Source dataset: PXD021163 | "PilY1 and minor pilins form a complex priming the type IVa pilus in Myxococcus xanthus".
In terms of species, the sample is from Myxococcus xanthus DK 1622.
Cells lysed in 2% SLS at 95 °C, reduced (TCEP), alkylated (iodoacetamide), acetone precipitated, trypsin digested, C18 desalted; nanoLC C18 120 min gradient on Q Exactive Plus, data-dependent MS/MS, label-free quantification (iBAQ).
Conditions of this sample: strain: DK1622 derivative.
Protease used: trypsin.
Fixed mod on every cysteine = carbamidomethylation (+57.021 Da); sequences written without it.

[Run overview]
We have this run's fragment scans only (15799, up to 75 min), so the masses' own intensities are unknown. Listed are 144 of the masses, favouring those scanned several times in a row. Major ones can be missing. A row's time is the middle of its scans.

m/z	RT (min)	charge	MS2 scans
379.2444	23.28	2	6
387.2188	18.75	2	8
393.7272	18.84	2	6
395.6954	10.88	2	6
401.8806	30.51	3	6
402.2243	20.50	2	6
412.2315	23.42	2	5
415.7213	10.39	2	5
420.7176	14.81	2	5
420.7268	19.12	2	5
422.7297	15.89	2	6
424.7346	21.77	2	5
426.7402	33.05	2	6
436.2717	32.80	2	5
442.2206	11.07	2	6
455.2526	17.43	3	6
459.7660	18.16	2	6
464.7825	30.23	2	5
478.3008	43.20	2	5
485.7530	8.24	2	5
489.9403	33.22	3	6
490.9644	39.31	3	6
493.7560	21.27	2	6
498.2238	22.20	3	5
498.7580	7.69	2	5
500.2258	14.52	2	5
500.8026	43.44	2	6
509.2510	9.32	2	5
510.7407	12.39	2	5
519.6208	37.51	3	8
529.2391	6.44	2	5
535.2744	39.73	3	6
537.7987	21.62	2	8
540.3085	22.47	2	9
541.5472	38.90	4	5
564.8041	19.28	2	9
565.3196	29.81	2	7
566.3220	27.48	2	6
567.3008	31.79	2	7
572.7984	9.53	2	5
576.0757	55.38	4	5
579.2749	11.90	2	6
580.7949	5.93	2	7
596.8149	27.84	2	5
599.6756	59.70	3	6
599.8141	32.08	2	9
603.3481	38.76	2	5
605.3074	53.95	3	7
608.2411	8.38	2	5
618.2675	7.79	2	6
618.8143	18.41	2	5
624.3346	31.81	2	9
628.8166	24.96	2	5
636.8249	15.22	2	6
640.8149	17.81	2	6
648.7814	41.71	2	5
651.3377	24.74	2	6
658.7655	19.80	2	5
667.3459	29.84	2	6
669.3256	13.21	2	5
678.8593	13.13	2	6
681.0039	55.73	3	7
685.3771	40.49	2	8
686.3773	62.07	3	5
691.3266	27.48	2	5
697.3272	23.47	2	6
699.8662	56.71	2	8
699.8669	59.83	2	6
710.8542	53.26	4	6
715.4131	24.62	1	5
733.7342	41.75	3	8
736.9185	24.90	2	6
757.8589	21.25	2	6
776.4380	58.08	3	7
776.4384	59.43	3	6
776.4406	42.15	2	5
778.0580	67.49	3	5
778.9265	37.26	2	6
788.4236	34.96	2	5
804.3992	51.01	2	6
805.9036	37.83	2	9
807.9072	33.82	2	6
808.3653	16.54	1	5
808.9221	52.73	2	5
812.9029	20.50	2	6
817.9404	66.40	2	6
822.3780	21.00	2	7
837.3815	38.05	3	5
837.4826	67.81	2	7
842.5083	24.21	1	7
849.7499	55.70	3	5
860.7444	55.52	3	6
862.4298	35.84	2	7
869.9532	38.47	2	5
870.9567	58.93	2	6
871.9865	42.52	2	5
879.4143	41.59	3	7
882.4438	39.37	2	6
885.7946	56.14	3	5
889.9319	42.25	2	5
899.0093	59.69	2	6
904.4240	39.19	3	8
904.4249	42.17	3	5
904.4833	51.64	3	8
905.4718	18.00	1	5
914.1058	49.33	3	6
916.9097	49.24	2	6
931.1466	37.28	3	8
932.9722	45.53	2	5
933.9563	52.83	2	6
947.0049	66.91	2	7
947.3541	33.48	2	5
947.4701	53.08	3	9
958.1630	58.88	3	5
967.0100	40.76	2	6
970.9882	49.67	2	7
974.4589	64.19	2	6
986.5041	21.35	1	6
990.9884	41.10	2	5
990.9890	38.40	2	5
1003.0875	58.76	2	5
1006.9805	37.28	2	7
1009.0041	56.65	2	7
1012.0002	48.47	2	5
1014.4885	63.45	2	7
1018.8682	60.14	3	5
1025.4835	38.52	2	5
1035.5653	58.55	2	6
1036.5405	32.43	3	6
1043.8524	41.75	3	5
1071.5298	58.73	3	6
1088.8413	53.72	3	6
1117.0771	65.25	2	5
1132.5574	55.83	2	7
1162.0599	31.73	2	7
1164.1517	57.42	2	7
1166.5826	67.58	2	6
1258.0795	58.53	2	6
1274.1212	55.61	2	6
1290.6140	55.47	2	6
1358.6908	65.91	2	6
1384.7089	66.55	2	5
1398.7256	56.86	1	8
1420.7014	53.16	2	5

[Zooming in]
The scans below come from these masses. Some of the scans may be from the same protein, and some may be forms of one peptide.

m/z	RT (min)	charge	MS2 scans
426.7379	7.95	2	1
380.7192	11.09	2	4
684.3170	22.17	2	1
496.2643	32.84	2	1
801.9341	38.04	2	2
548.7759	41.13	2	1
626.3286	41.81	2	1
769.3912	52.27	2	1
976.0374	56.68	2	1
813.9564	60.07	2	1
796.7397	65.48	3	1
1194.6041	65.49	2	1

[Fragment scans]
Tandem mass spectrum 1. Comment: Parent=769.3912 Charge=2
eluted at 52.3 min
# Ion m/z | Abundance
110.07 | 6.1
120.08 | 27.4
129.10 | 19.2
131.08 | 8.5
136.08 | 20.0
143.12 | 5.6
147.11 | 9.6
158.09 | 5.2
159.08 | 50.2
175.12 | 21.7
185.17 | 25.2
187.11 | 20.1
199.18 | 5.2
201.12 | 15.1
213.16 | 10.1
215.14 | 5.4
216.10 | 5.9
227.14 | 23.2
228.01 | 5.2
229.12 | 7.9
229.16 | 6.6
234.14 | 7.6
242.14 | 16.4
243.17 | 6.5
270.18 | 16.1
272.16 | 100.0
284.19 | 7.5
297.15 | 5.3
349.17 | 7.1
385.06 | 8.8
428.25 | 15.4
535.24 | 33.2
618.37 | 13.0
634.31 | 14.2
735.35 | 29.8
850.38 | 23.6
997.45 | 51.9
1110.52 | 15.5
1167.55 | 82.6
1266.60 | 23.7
Leading candidate: SALVGLFDTVGEDSK
Estimated confidence: 99%
Other contenders: none in contention
Protein: Transporter, outer membrane receptor (OMR) family (MXAN_4365, Q1D485)
Peak labels:
Imm-F	120.08
y1-H2O	129.10
a2	131.08
y1	147.11
b2	159.08
int(LV-CO)	185.17
int(TV)	201.12
int(LV)	213.16
y2	234.14
int(LVG)	270.18
b3	272.16
y3	349.17
b5	428.25
y5	535.24
y6	634.31
y7	735.35
y8	850.38
y9	997.45
y10	1110.52
y11	1167.55

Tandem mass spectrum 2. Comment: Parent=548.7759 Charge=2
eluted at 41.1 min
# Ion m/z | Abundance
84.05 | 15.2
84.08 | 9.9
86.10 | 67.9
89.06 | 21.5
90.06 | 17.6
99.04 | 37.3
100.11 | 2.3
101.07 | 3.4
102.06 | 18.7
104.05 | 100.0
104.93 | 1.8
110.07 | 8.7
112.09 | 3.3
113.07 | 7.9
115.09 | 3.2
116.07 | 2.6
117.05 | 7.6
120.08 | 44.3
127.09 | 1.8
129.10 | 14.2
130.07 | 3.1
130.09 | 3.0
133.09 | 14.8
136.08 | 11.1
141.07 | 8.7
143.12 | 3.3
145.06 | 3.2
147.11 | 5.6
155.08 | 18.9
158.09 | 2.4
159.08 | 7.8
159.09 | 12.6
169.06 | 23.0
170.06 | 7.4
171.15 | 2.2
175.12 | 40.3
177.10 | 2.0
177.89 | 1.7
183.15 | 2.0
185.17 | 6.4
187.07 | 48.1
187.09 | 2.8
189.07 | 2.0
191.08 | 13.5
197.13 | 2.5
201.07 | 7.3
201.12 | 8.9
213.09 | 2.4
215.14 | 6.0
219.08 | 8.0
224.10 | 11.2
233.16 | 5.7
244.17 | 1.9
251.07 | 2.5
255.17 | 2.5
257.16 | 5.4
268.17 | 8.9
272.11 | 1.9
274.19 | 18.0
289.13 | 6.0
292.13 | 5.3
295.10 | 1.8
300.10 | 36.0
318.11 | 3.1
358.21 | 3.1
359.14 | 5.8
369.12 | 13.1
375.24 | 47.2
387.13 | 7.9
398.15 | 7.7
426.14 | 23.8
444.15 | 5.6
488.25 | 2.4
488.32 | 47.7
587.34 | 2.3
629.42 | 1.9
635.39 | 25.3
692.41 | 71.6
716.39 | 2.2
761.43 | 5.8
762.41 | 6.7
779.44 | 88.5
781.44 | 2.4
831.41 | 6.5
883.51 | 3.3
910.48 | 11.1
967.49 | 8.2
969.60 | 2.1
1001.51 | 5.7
Leading candidate: EGMSGFLTVR
Estimated confidence: 99%
Other contenders: none in contention
Protein: Transporter, outer membrane receptor (OMR) family (MXAN_4365, Q1D485)
Peak labels:
Imm-E-H2O	84.05
Imm-L/I	86.10
a1	102.06
Imm-M	104.05
Imm-R-NH3	112.09
Imm-F	120.08
int(SG)	145.06
y1-NH3	158.09
a2	159.08
b2-H2O	169.06
y1	175.12
b2	187.07
int(GM)	189.07
int(MS-CO)	191.08
int(LT-H2O)	197.13
int(MS-H2O)	201.07
int(TV)	201.12
int(LT)	215.14
int(MS)	219.08
y2-NH3	257.16
y2	274.19
int(SGF)	292.13
b3-H2O	300.10
b3	318.11
y3-NH3	358.21
y3	375.24
b4-H2O	387.13
b5-H2O	444.15
y4	488.32
y5	635.39
y6	692.41
y7-H2O	761.43
y7-NH3	762.41
y7	779.44
y8	910.48

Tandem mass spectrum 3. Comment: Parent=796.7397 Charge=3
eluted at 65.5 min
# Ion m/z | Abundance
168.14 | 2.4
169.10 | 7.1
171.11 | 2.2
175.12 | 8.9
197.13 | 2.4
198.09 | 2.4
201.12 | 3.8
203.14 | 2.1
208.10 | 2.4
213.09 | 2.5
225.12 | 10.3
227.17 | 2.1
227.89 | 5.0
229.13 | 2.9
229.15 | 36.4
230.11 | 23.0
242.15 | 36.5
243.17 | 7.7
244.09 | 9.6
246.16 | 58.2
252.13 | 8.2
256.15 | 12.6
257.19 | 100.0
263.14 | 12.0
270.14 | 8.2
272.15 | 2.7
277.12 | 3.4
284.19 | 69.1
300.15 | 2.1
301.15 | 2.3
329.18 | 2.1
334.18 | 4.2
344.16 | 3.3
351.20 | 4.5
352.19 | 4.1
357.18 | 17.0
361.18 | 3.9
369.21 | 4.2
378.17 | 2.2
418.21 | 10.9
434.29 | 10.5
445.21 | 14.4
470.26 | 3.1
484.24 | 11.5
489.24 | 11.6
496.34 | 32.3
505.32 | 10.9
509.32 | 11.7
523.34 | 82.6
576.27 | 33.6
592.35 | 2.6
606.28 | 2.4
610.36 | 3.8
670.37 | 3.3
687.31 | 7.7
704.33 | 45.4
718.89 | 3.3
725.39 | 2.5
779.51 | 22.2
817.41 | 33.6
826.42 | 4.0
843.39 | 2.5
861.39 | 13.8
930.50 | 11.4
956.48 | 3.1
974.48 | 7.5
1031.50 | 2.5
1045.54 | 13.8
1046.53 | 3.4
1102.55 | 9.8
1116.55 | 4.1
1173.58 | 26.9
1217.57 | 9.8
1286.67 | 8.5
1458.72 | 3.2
Leading candidate: LQPATVDTFELGADLIQSAGDAR
Estimated confidence: 99%
Other contenders: none in contention
Protein: Transporter, outer membrane receptor (OMR) family (MXAN_4365, Q1D485)
Peak labels:
y1	175.12
b2-NH3	225.12
y2-NH3	229.13
b2	242.15
int(GAD)	244.09
y2	246.16
int(PAT-H2O)	252.13
int(PAT)	270.14
int(ELG)	300.15
int(IQS)	329.18
y3-NH3	344.16
int(LGAD)	357.18
y3	361.18
int(PATV)	369.21
int(TFE)	378.17
y4	418.21
int(DLIQ)	470.26
int(PATVD)	484.24
y5	489.24
y6	576.27
b6-H2O	592.35
b6	610.36
y7-NH3	687.31
y7	704.33
b7	725.39
y8	817.41
b8	826.42
y9	930.50
b9-NH3	956.48
y10	1045.54
b10	1102.55
y11	1116.55
y12	1173.58
y13	1286.67
b14	1458.72

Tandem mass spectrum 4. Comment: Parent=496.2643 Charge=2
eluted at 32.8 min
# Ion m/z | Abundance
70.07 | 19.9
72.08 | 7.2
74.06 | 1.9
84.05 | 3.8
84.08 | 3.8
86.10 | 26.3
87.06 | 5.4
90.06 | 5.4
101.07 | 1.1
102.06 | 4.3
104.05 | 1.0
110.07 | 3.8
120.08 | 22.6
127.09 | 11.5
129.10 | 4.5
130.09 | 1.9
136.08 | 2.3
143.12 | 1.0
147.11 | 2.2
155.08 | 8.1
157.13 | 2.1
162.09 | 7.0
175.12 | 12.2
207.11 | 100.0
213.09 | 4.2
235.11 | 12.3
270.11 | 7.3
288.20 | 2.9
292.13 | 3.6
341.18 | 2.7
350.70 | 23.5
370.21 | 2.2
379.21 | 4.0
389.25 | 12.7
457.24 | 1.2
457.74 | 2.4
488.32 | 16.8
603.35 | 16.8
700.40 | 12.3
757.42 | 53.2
Leading candidate: SFGPDVTLR
Estimated confidence: 99%
Other contenders: none in contention
Protein: Transporter, outer membrane receptor (OMR) family (MXAN_4365, Q1D485)
Peak labels:
Imm-P	70.07
Imm-V	72.08
Imm-T	74.06
Imm-L/I	86.10
Imm-F	120.08
int(GP-CO)	127.09
int(GP)	155.08
y1	175.12
a2	207.11
int(PD)	213.09
b2	235.11
int(GPD)	270.11
y2	288.20
b3	292.13
y6 2+	350.70
y7-H2O 2+	370.21
y7 2+	379.21
y3	389.25
y4	488.32
y5	603.35
y6	700.40
y7	757.42

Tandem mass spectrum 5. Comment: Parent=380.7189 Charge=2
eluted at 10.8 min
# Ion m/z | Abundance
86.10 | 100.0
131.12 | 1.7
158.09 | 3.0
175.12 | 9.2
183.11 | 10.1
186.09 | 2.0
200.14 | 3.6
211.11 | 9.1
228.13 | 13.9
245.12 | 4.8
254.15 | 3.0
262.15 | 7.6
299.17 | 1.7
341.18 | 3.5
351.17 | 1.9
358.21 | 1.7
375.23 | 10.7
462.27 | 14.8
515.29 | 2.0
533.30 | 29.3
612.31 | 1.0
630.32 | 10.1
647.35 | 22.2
Leading candidate: LNASISR
Estimated confidence: 98%
Other contenders: none in contention
Protein: Transporter, outer membrane receptor (OMR) family (MXAN_4365, Q1D485)
Peak labels:
Imm-L/I	86.10
y1-NH3	158.09
y1	175.12
int(NA)	186.09
a2	200.14
b2-NH3	211.11
b2	228.13
y2-NH3	245.12
y2	262.15
b3	299.17
y3-NH3	358.21
y3	375.23
y4	462.27
y5-H2O	515.29
y5	533.30
y6-NH3	630.32
y6	647.35

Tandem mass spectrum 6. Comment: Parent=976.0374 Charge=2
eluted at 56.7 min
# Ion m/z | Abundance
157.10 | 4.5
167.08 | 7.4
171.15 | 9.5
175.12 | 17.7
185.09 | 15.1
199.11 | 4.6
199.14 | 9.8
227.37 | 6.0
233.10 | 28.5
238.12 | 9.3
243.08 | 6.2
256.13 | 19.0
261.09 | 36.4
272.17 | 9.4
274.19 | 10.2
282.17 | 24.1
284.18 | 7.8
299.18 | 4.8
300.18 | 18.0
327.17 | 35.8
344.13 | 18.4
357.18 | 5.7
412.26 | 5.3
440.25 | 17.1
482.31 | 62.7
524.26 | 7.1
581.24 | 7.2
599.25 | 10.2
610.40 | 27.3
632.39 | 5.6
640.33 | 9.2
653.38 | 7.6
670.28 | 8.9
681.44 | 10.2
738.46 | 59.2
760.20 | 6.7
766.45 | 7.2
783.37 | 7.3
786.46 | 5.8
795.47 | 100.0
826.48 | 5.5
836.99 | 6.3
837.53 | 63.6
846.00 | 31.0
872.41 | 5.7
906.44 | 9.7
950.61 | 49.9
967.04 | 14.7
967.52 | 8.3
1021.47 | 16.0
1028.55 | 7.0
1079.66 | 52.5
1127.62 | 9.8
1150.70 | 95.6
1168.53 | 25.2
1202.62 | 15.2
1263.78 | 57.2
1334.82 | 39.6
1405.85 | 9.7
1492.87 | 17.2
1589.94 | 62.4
Leading candidate: EMTPSAALAEIVGAKPLPR
Estimated confidence: 99%
Other contenders: none in contention
Protein: DNA topoisomerase domain protein (MXAN_1532, Q1DC39)
Peak labels:
int(VG)	157.10
int(PS-H2O)	167.08
y1	175.12
int(PS)	185.09
int(TP)	199.11
a2	233.10
int(PSA-H2O)	238.12
b2-H2O	243.08
int(PSA)	256.13
b2	261.09
y2	272.17
int(PSAA)	327.17
b3-H2O	344.13
int(TPSA)	357.18
int(PSAAL)	440.25
y4	482.31
b6-H2O	599.25
y5	610.40
y12 2+	632.39
b7-H2O	670.28
y6	681.44
y7	738.46
b8-H2O	783.37
y16-H2O 2+	786.46
y16 2+	795.47
y17-H2O 2+	836.99
y8	837.53
y17 2+	846.00
b9	872.41
y9	950.61
parent-H2O 2+	967.04
parent-NH3 2+	967.52
y10	1079.66
y11	1150.70
y12	1263.78
y13	1334.82
y14	1405.85
y15	1492.87
y16	1589.94

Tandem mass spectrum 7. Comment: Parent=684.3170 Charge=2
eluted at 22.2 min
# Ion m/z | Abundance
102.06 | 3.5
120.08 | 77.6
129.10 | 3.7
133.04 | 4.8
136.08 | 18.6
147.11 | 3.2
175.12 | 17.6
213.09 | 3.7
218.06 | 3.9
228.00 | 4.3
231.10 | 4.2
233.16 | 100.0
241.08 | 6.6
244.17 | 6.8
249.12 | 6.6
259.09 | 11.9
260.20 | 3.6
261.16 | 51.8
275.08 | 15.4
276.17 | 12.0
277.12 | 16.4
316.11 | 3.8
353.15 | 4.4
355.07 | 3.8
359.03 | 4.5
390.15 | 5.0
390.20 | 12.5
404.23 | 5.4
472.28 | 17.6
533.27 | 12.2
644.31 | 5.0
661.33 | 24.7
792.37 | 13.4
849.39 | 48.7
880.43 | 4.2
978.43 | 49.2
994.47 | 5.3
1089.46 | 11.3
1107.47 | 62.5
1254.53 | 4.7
Leading candidate: LFEEGMQEQTR
Estimated confidence: 99%
Other contenders: none in contention
Protein: Transporter, outer membrane receptor (OMR) family (MXAN_4365, Q1D485)
Peak labels:
Imm-E	102.06
Imm-F	120.08
y1	175.12
int(EE-CO)	231.10
a2	233.16
int(EE-H2O)	241.08
int(FE-CO)	249.12
int(EE)	259.09
b2	261.16
y2	276.17
int(FE)	277.12
int(EEG)	316.11
b3	390.20
y3	404.23
y4	533.27
y5-NH3	644.31
y5	661.33
y6	792.37
y7	849.39
y8	978.43
y9-H2O	1089.46
y9	1107.47
y10	1254.53

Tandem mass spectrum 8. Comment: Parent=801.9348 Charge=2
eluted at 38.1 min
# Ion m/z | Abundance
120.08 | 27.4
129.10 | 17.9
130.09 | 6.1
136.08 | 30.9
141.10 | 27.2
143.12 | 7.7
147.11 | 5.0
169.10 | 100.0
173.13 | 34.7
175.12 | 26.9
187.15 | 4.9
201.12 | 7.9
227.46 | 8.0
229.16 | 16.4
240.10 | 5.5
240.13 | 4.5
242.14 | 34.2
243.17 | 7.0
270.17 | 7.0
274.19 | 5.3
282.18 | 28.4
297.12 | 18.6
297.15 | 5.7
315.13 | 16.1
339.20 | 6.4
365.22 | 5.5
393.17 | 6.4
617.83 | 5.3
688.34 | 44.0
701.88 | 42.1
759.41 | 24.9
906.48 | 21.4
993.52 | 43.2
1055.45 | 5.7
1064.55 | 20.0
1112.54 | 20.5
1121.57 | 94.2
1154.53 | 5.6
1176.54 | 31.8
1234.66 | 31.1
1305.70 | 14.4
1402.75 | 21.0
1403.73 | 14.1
Leading candidate: TVPAIGASFSQQQLR
Estimated confidence: 99%
Other contenders: none in contention
Protein: Transporter, outer membrane receptor (OMR) family (MXAN_4365, Q1D485)
Peak labels:
Imm-F	120.08
int(PA-CO)	141.10
int(PA)	169.10
a2	173.13
y1	175.12
b2	201.12
int(PAI)	282.18
int(PAIG)	339.20
int(ASFS)	393.17
y11 2+	617.83
y13 2+	701.88
y6	759.41
y7	906.48
y8	993.52
y9	1064.55
y10	1121.57
y11	1234.66
y12	1305.70
y13	1402.75

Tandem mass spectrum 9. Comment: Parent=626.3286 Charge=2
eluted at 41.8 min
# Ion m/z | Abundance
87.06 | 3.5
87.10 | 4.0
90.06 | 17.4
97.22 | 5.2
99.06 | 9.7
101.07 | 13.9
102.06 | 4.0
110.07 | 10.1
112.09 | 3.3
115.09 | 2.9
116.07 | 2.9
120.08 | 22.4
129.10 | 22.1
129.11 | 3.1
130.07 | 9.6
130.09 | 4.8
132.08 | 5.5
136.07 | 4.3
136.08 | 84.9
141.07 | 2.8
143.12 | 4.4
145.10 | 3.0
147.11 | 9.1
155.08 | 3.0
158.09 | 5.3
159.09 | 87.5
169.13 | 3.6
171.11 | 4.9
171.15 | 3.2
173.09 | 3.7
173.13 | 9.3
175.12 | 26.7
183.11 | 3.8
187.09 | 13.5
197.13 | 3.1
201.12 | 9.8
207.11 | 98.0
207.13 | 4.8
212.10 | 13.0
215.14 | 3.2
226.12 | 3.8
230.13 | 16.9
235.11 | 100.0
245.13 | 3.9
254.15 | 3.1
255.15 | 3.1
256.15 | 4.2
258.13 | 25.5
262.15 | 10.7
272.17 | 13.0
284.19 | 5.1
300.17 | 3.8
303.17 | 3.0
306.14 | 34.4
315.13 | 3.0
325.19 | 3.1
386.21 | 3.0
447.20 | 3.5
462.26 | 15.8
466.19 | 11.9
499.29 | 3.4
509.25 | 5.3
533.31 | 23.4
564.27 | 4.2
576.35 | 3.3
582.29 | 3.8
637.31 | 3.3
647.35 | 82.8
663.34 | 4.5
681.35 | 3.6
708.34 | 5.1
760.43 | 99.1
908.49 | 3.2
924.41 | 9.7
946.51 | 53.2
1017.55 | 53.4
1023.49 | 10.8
Compared with scan 5, the neutral mass is about 491.22 Da heavier. Shared peaks include scan 5's y1, y2, y4, y5 and y6.
Leading candidate: AYAWLNASISR
Estimated confidence: 99%
Other contenders: none in contention
Protein: Transporter, outer membrane receptor (OMR) family (MXAN_4365, Q1D485)
Peak labels:
Imm-N	87.06
Imm-R-NH3	112.09
Imm-Y	136.08
y1-NH3	158.09
Imm-W	159.09
int(SI-CO)	173.13
y1	175.12
int(SI-H2O)	183.11
int(SI)	201.12
a2	207.11
int(AW-CO)	230.13
b2	235.11
y2-NH3	245.13
int(AW)	258.13
y2	262.15
int(WL-CO)	272.17
int(WL)	300.17
b3	306.14
int(LNAS)	386.21
y4	462.26
y5	533.31
y6	647.35
y7	760.43
y8	946.51
y9	1017.55

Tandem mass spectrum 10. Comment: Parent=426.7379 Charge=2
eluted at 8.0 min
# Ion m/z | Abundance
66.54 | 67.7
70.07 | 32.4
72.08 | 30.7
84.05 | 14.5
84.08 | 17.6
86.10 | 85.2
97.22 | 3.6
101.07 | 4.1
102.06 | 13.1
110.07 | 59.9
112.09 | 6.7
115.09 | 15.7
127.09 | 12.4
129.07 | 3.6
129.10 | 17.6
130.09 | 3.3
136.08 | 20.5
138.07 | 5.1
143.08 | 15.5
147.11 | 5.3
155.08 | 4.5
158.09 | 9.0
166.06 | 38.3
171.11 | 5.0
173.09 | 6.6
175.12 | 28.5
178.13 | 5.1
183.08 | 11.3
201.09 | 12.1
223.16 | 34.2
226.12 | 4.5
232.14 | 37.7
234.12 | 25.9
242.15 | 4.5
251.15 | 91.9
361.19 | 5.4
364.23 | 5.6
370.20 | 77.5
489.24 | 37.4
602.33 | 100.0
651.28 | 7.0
Leading candidate: LHLQEGR
Estimated confidence: 99%
Other contenders: none in contention
Protein: Heme ABC exporter, ATP-binding protein CcmA (ccmA, Q1D7B6)
Peak labels:
Imm-E-H2O	84.05
Imm-L/I	86.10
Imm-Q	101.07
Imm-E	102.06
Imm-H	110.07
Imm-R-NH3	112.09
y1-NH3	158.09
y1	175.12
a2	223.16
y2	232.14
int(LQ)	242.15
b2	251.15
y3	361.19
b3	364.23
y6 2+	370.20
y4	489.24
y5	602.33

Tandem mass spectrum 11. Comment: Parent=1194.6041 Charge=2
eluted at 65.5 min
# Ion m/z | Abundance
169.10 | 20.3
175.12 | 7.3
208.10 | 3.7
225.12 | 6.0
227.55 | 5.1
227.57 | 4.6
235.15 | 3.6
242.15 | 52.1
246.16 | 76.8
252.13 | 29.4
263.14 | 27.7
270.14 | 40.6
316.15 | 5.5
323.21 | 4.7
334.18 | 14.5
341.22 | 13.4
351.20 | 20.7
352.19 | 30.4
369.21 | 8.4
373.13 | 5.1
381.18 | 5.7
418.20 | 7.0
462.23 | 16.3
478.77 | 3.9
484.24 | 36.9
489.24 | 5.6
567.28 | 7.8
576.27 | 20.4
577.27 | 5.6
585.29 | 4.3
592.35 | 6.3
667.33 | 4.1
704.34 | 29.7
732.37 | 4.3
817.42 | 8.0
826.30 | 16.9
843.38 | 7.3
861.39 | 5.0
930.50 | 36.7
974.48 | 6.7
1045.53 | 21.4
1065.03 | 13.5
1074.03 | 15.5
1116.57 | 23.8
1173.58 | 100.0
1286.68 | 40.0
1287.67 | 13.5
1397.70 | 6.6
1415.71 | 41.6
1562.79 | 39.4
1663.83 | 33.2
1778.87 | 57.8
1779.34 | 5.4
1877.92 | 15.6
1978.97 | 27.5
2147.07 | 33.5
The same neutral mass as scan 3, at another charge and at about the same time. The peaks in common include that scan's y6, y7, y8, y9, y10, y11, y12 and y13.
Leading candidate: LQPATVDTFELGADLIQSAGDAR
Estimated confidence: 99%
Other contenders: none in contention
Protein: Transporter, outer membrane receptor (OMR) family (MXAN_4365, Q1D485)
Peak labels:
int(PA)	169.10
y1	175.12
b2-NH3	225.12
b2	242.15
y2	246.16
int(PAT-H2O)	252.13
int(PAT)	270.14
int(TVD)	316.15
int(PATV)	369.21
y4	418.20
int(PATVD)	484.24
y5	489.24
y6	576.27
int(PATVDT)	585.29
b6-H2O	592.35
y7	704.34
y8	817.42
y9	930.50
y10	1045.53
y21-H2O 2+	1065.03
y21 2+	1074.03
y11	1116.57
y12	1173.58
y13	1286.68
y14-H2O	1397.70
y14	1415.71
y15	1562.79
y16	1663.83
y17	1778.87
y18	1877.92
y19	1978.97
y21	2147.07

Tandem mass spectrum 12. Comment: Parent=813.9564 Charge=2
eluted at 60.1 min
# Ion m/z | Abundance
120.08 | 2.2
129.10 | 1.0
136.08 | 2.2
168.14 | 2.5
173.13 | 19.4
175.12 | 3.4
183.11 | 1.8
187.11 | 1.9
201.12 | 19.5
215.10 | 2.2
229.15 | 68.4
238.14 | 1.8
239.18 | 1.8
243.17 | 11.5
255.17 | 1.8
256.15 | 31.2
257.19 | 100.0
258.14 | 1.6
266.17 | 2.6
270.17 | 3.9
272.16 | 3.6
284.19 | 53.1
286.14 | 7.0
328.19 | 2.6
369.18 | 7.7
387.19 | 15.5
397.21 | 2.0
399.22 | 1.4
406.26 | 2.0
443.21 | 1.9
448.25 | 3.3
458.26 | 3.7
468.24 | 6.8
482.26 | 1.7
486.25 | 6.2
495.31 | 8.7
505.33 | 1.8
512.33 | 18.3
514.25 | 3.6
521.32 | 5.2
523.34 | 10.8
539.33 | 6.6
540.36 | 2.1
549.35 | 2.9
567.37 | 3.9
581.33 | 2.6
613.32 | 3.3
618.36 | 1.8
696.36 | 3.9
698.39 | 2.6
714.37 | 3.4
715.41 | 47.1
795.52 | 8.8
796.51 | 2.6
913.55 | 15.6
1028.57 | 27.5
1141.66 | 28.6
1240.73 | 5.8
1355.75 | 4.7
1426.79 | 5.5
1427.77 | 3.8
Leading candidate: TVADVLDVVPGLSVSR
Estimated confidence: 99%
Other contenders: none in contention
Protein: Transporter, outer membrane receptor (OMR) family (MXAN_4365, Q1D485)
Peak labels:
a2	173.13
y1	175.12
b2-H2O	183.11
b2	201.12
int(GLS)	258.14
b3	272.16
int(VAD)	286.14
int(DVL)	328.19
b4-H2O	369.18
b4	387.19
int(ADVL)	399.22
int(DVLD)	443.21
y4	448.25
a5	458.26
b5-H2O	468.24
b5	486.25
b6-H2O	581.33
y6	618.36
b7-H2O	696.36
y7-NH3	698.39
b7	714.37
y7	715.41
y9	913.55
y10	1028.57
y11	1141.66
y12	1240.73
y13	1355.75
y14	1426.79

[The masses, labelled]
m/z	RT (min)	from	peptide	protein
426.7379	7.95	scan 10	LHLQEGR	ccmA
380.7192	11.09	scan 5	LNASISR	Transporter, outer membrane receptor (OMR) family (Q1D485)
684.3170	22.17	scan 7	LFEEGMQEQTR	Transporter, outer membrane receptor (OMR) family (Q1D485)
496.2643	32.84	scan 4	SFGPDVTLR	Transporter, outer membrane receptor (OMR) family (Q1D485)
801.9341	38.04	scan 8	TVPAIGASFSQQQLR	Transporter, outer membrane receptor (OMR) family (Q1D485)
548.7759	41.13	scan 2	EGMSGFLTVR	Transporter, outer membrane receptor (OMR) family (Q1D485)
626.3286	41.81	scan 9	AYAWLNASISR	Transporter, outer membrane receptor (OMR) family (Q1D485)
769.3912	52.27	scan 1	SALVGLFDTVGEDSK	Transporter, outer membrane receptor (OMR) family (Q1D485)
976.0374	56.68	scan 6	EMTPSAALAEIVGAKPLPR	DNA topoisomerase domain protein (Q1DC39)
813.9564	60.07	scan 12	TVADVLDVVPGLSVSR	Transporter, outer membrane receptor (OMR) family (Q1D485)
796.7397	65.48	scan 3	LQPATVDTFELGADLIQSAGDAR	Transporter, outer membrane receptor (OMR) family (Q1D485)
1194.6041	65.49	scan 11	LQPATVDTFELGADLIQSAGDAR	Transporter, outer membrane receptor (OMR) family (Q1D485)

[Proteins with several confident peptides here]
- Scans 1, 2, 3, 4, 5, 7, 8, 9, 11 and 12: 9 peptides of Transporter, outer membrane receptor (OMR) family (MXAN_4365, Q1D485). These scans cover residues 261-275, 281-296, 484-498, 513-521, 551-561, 731-753, 805-815 and 926-935 of its 938 residues.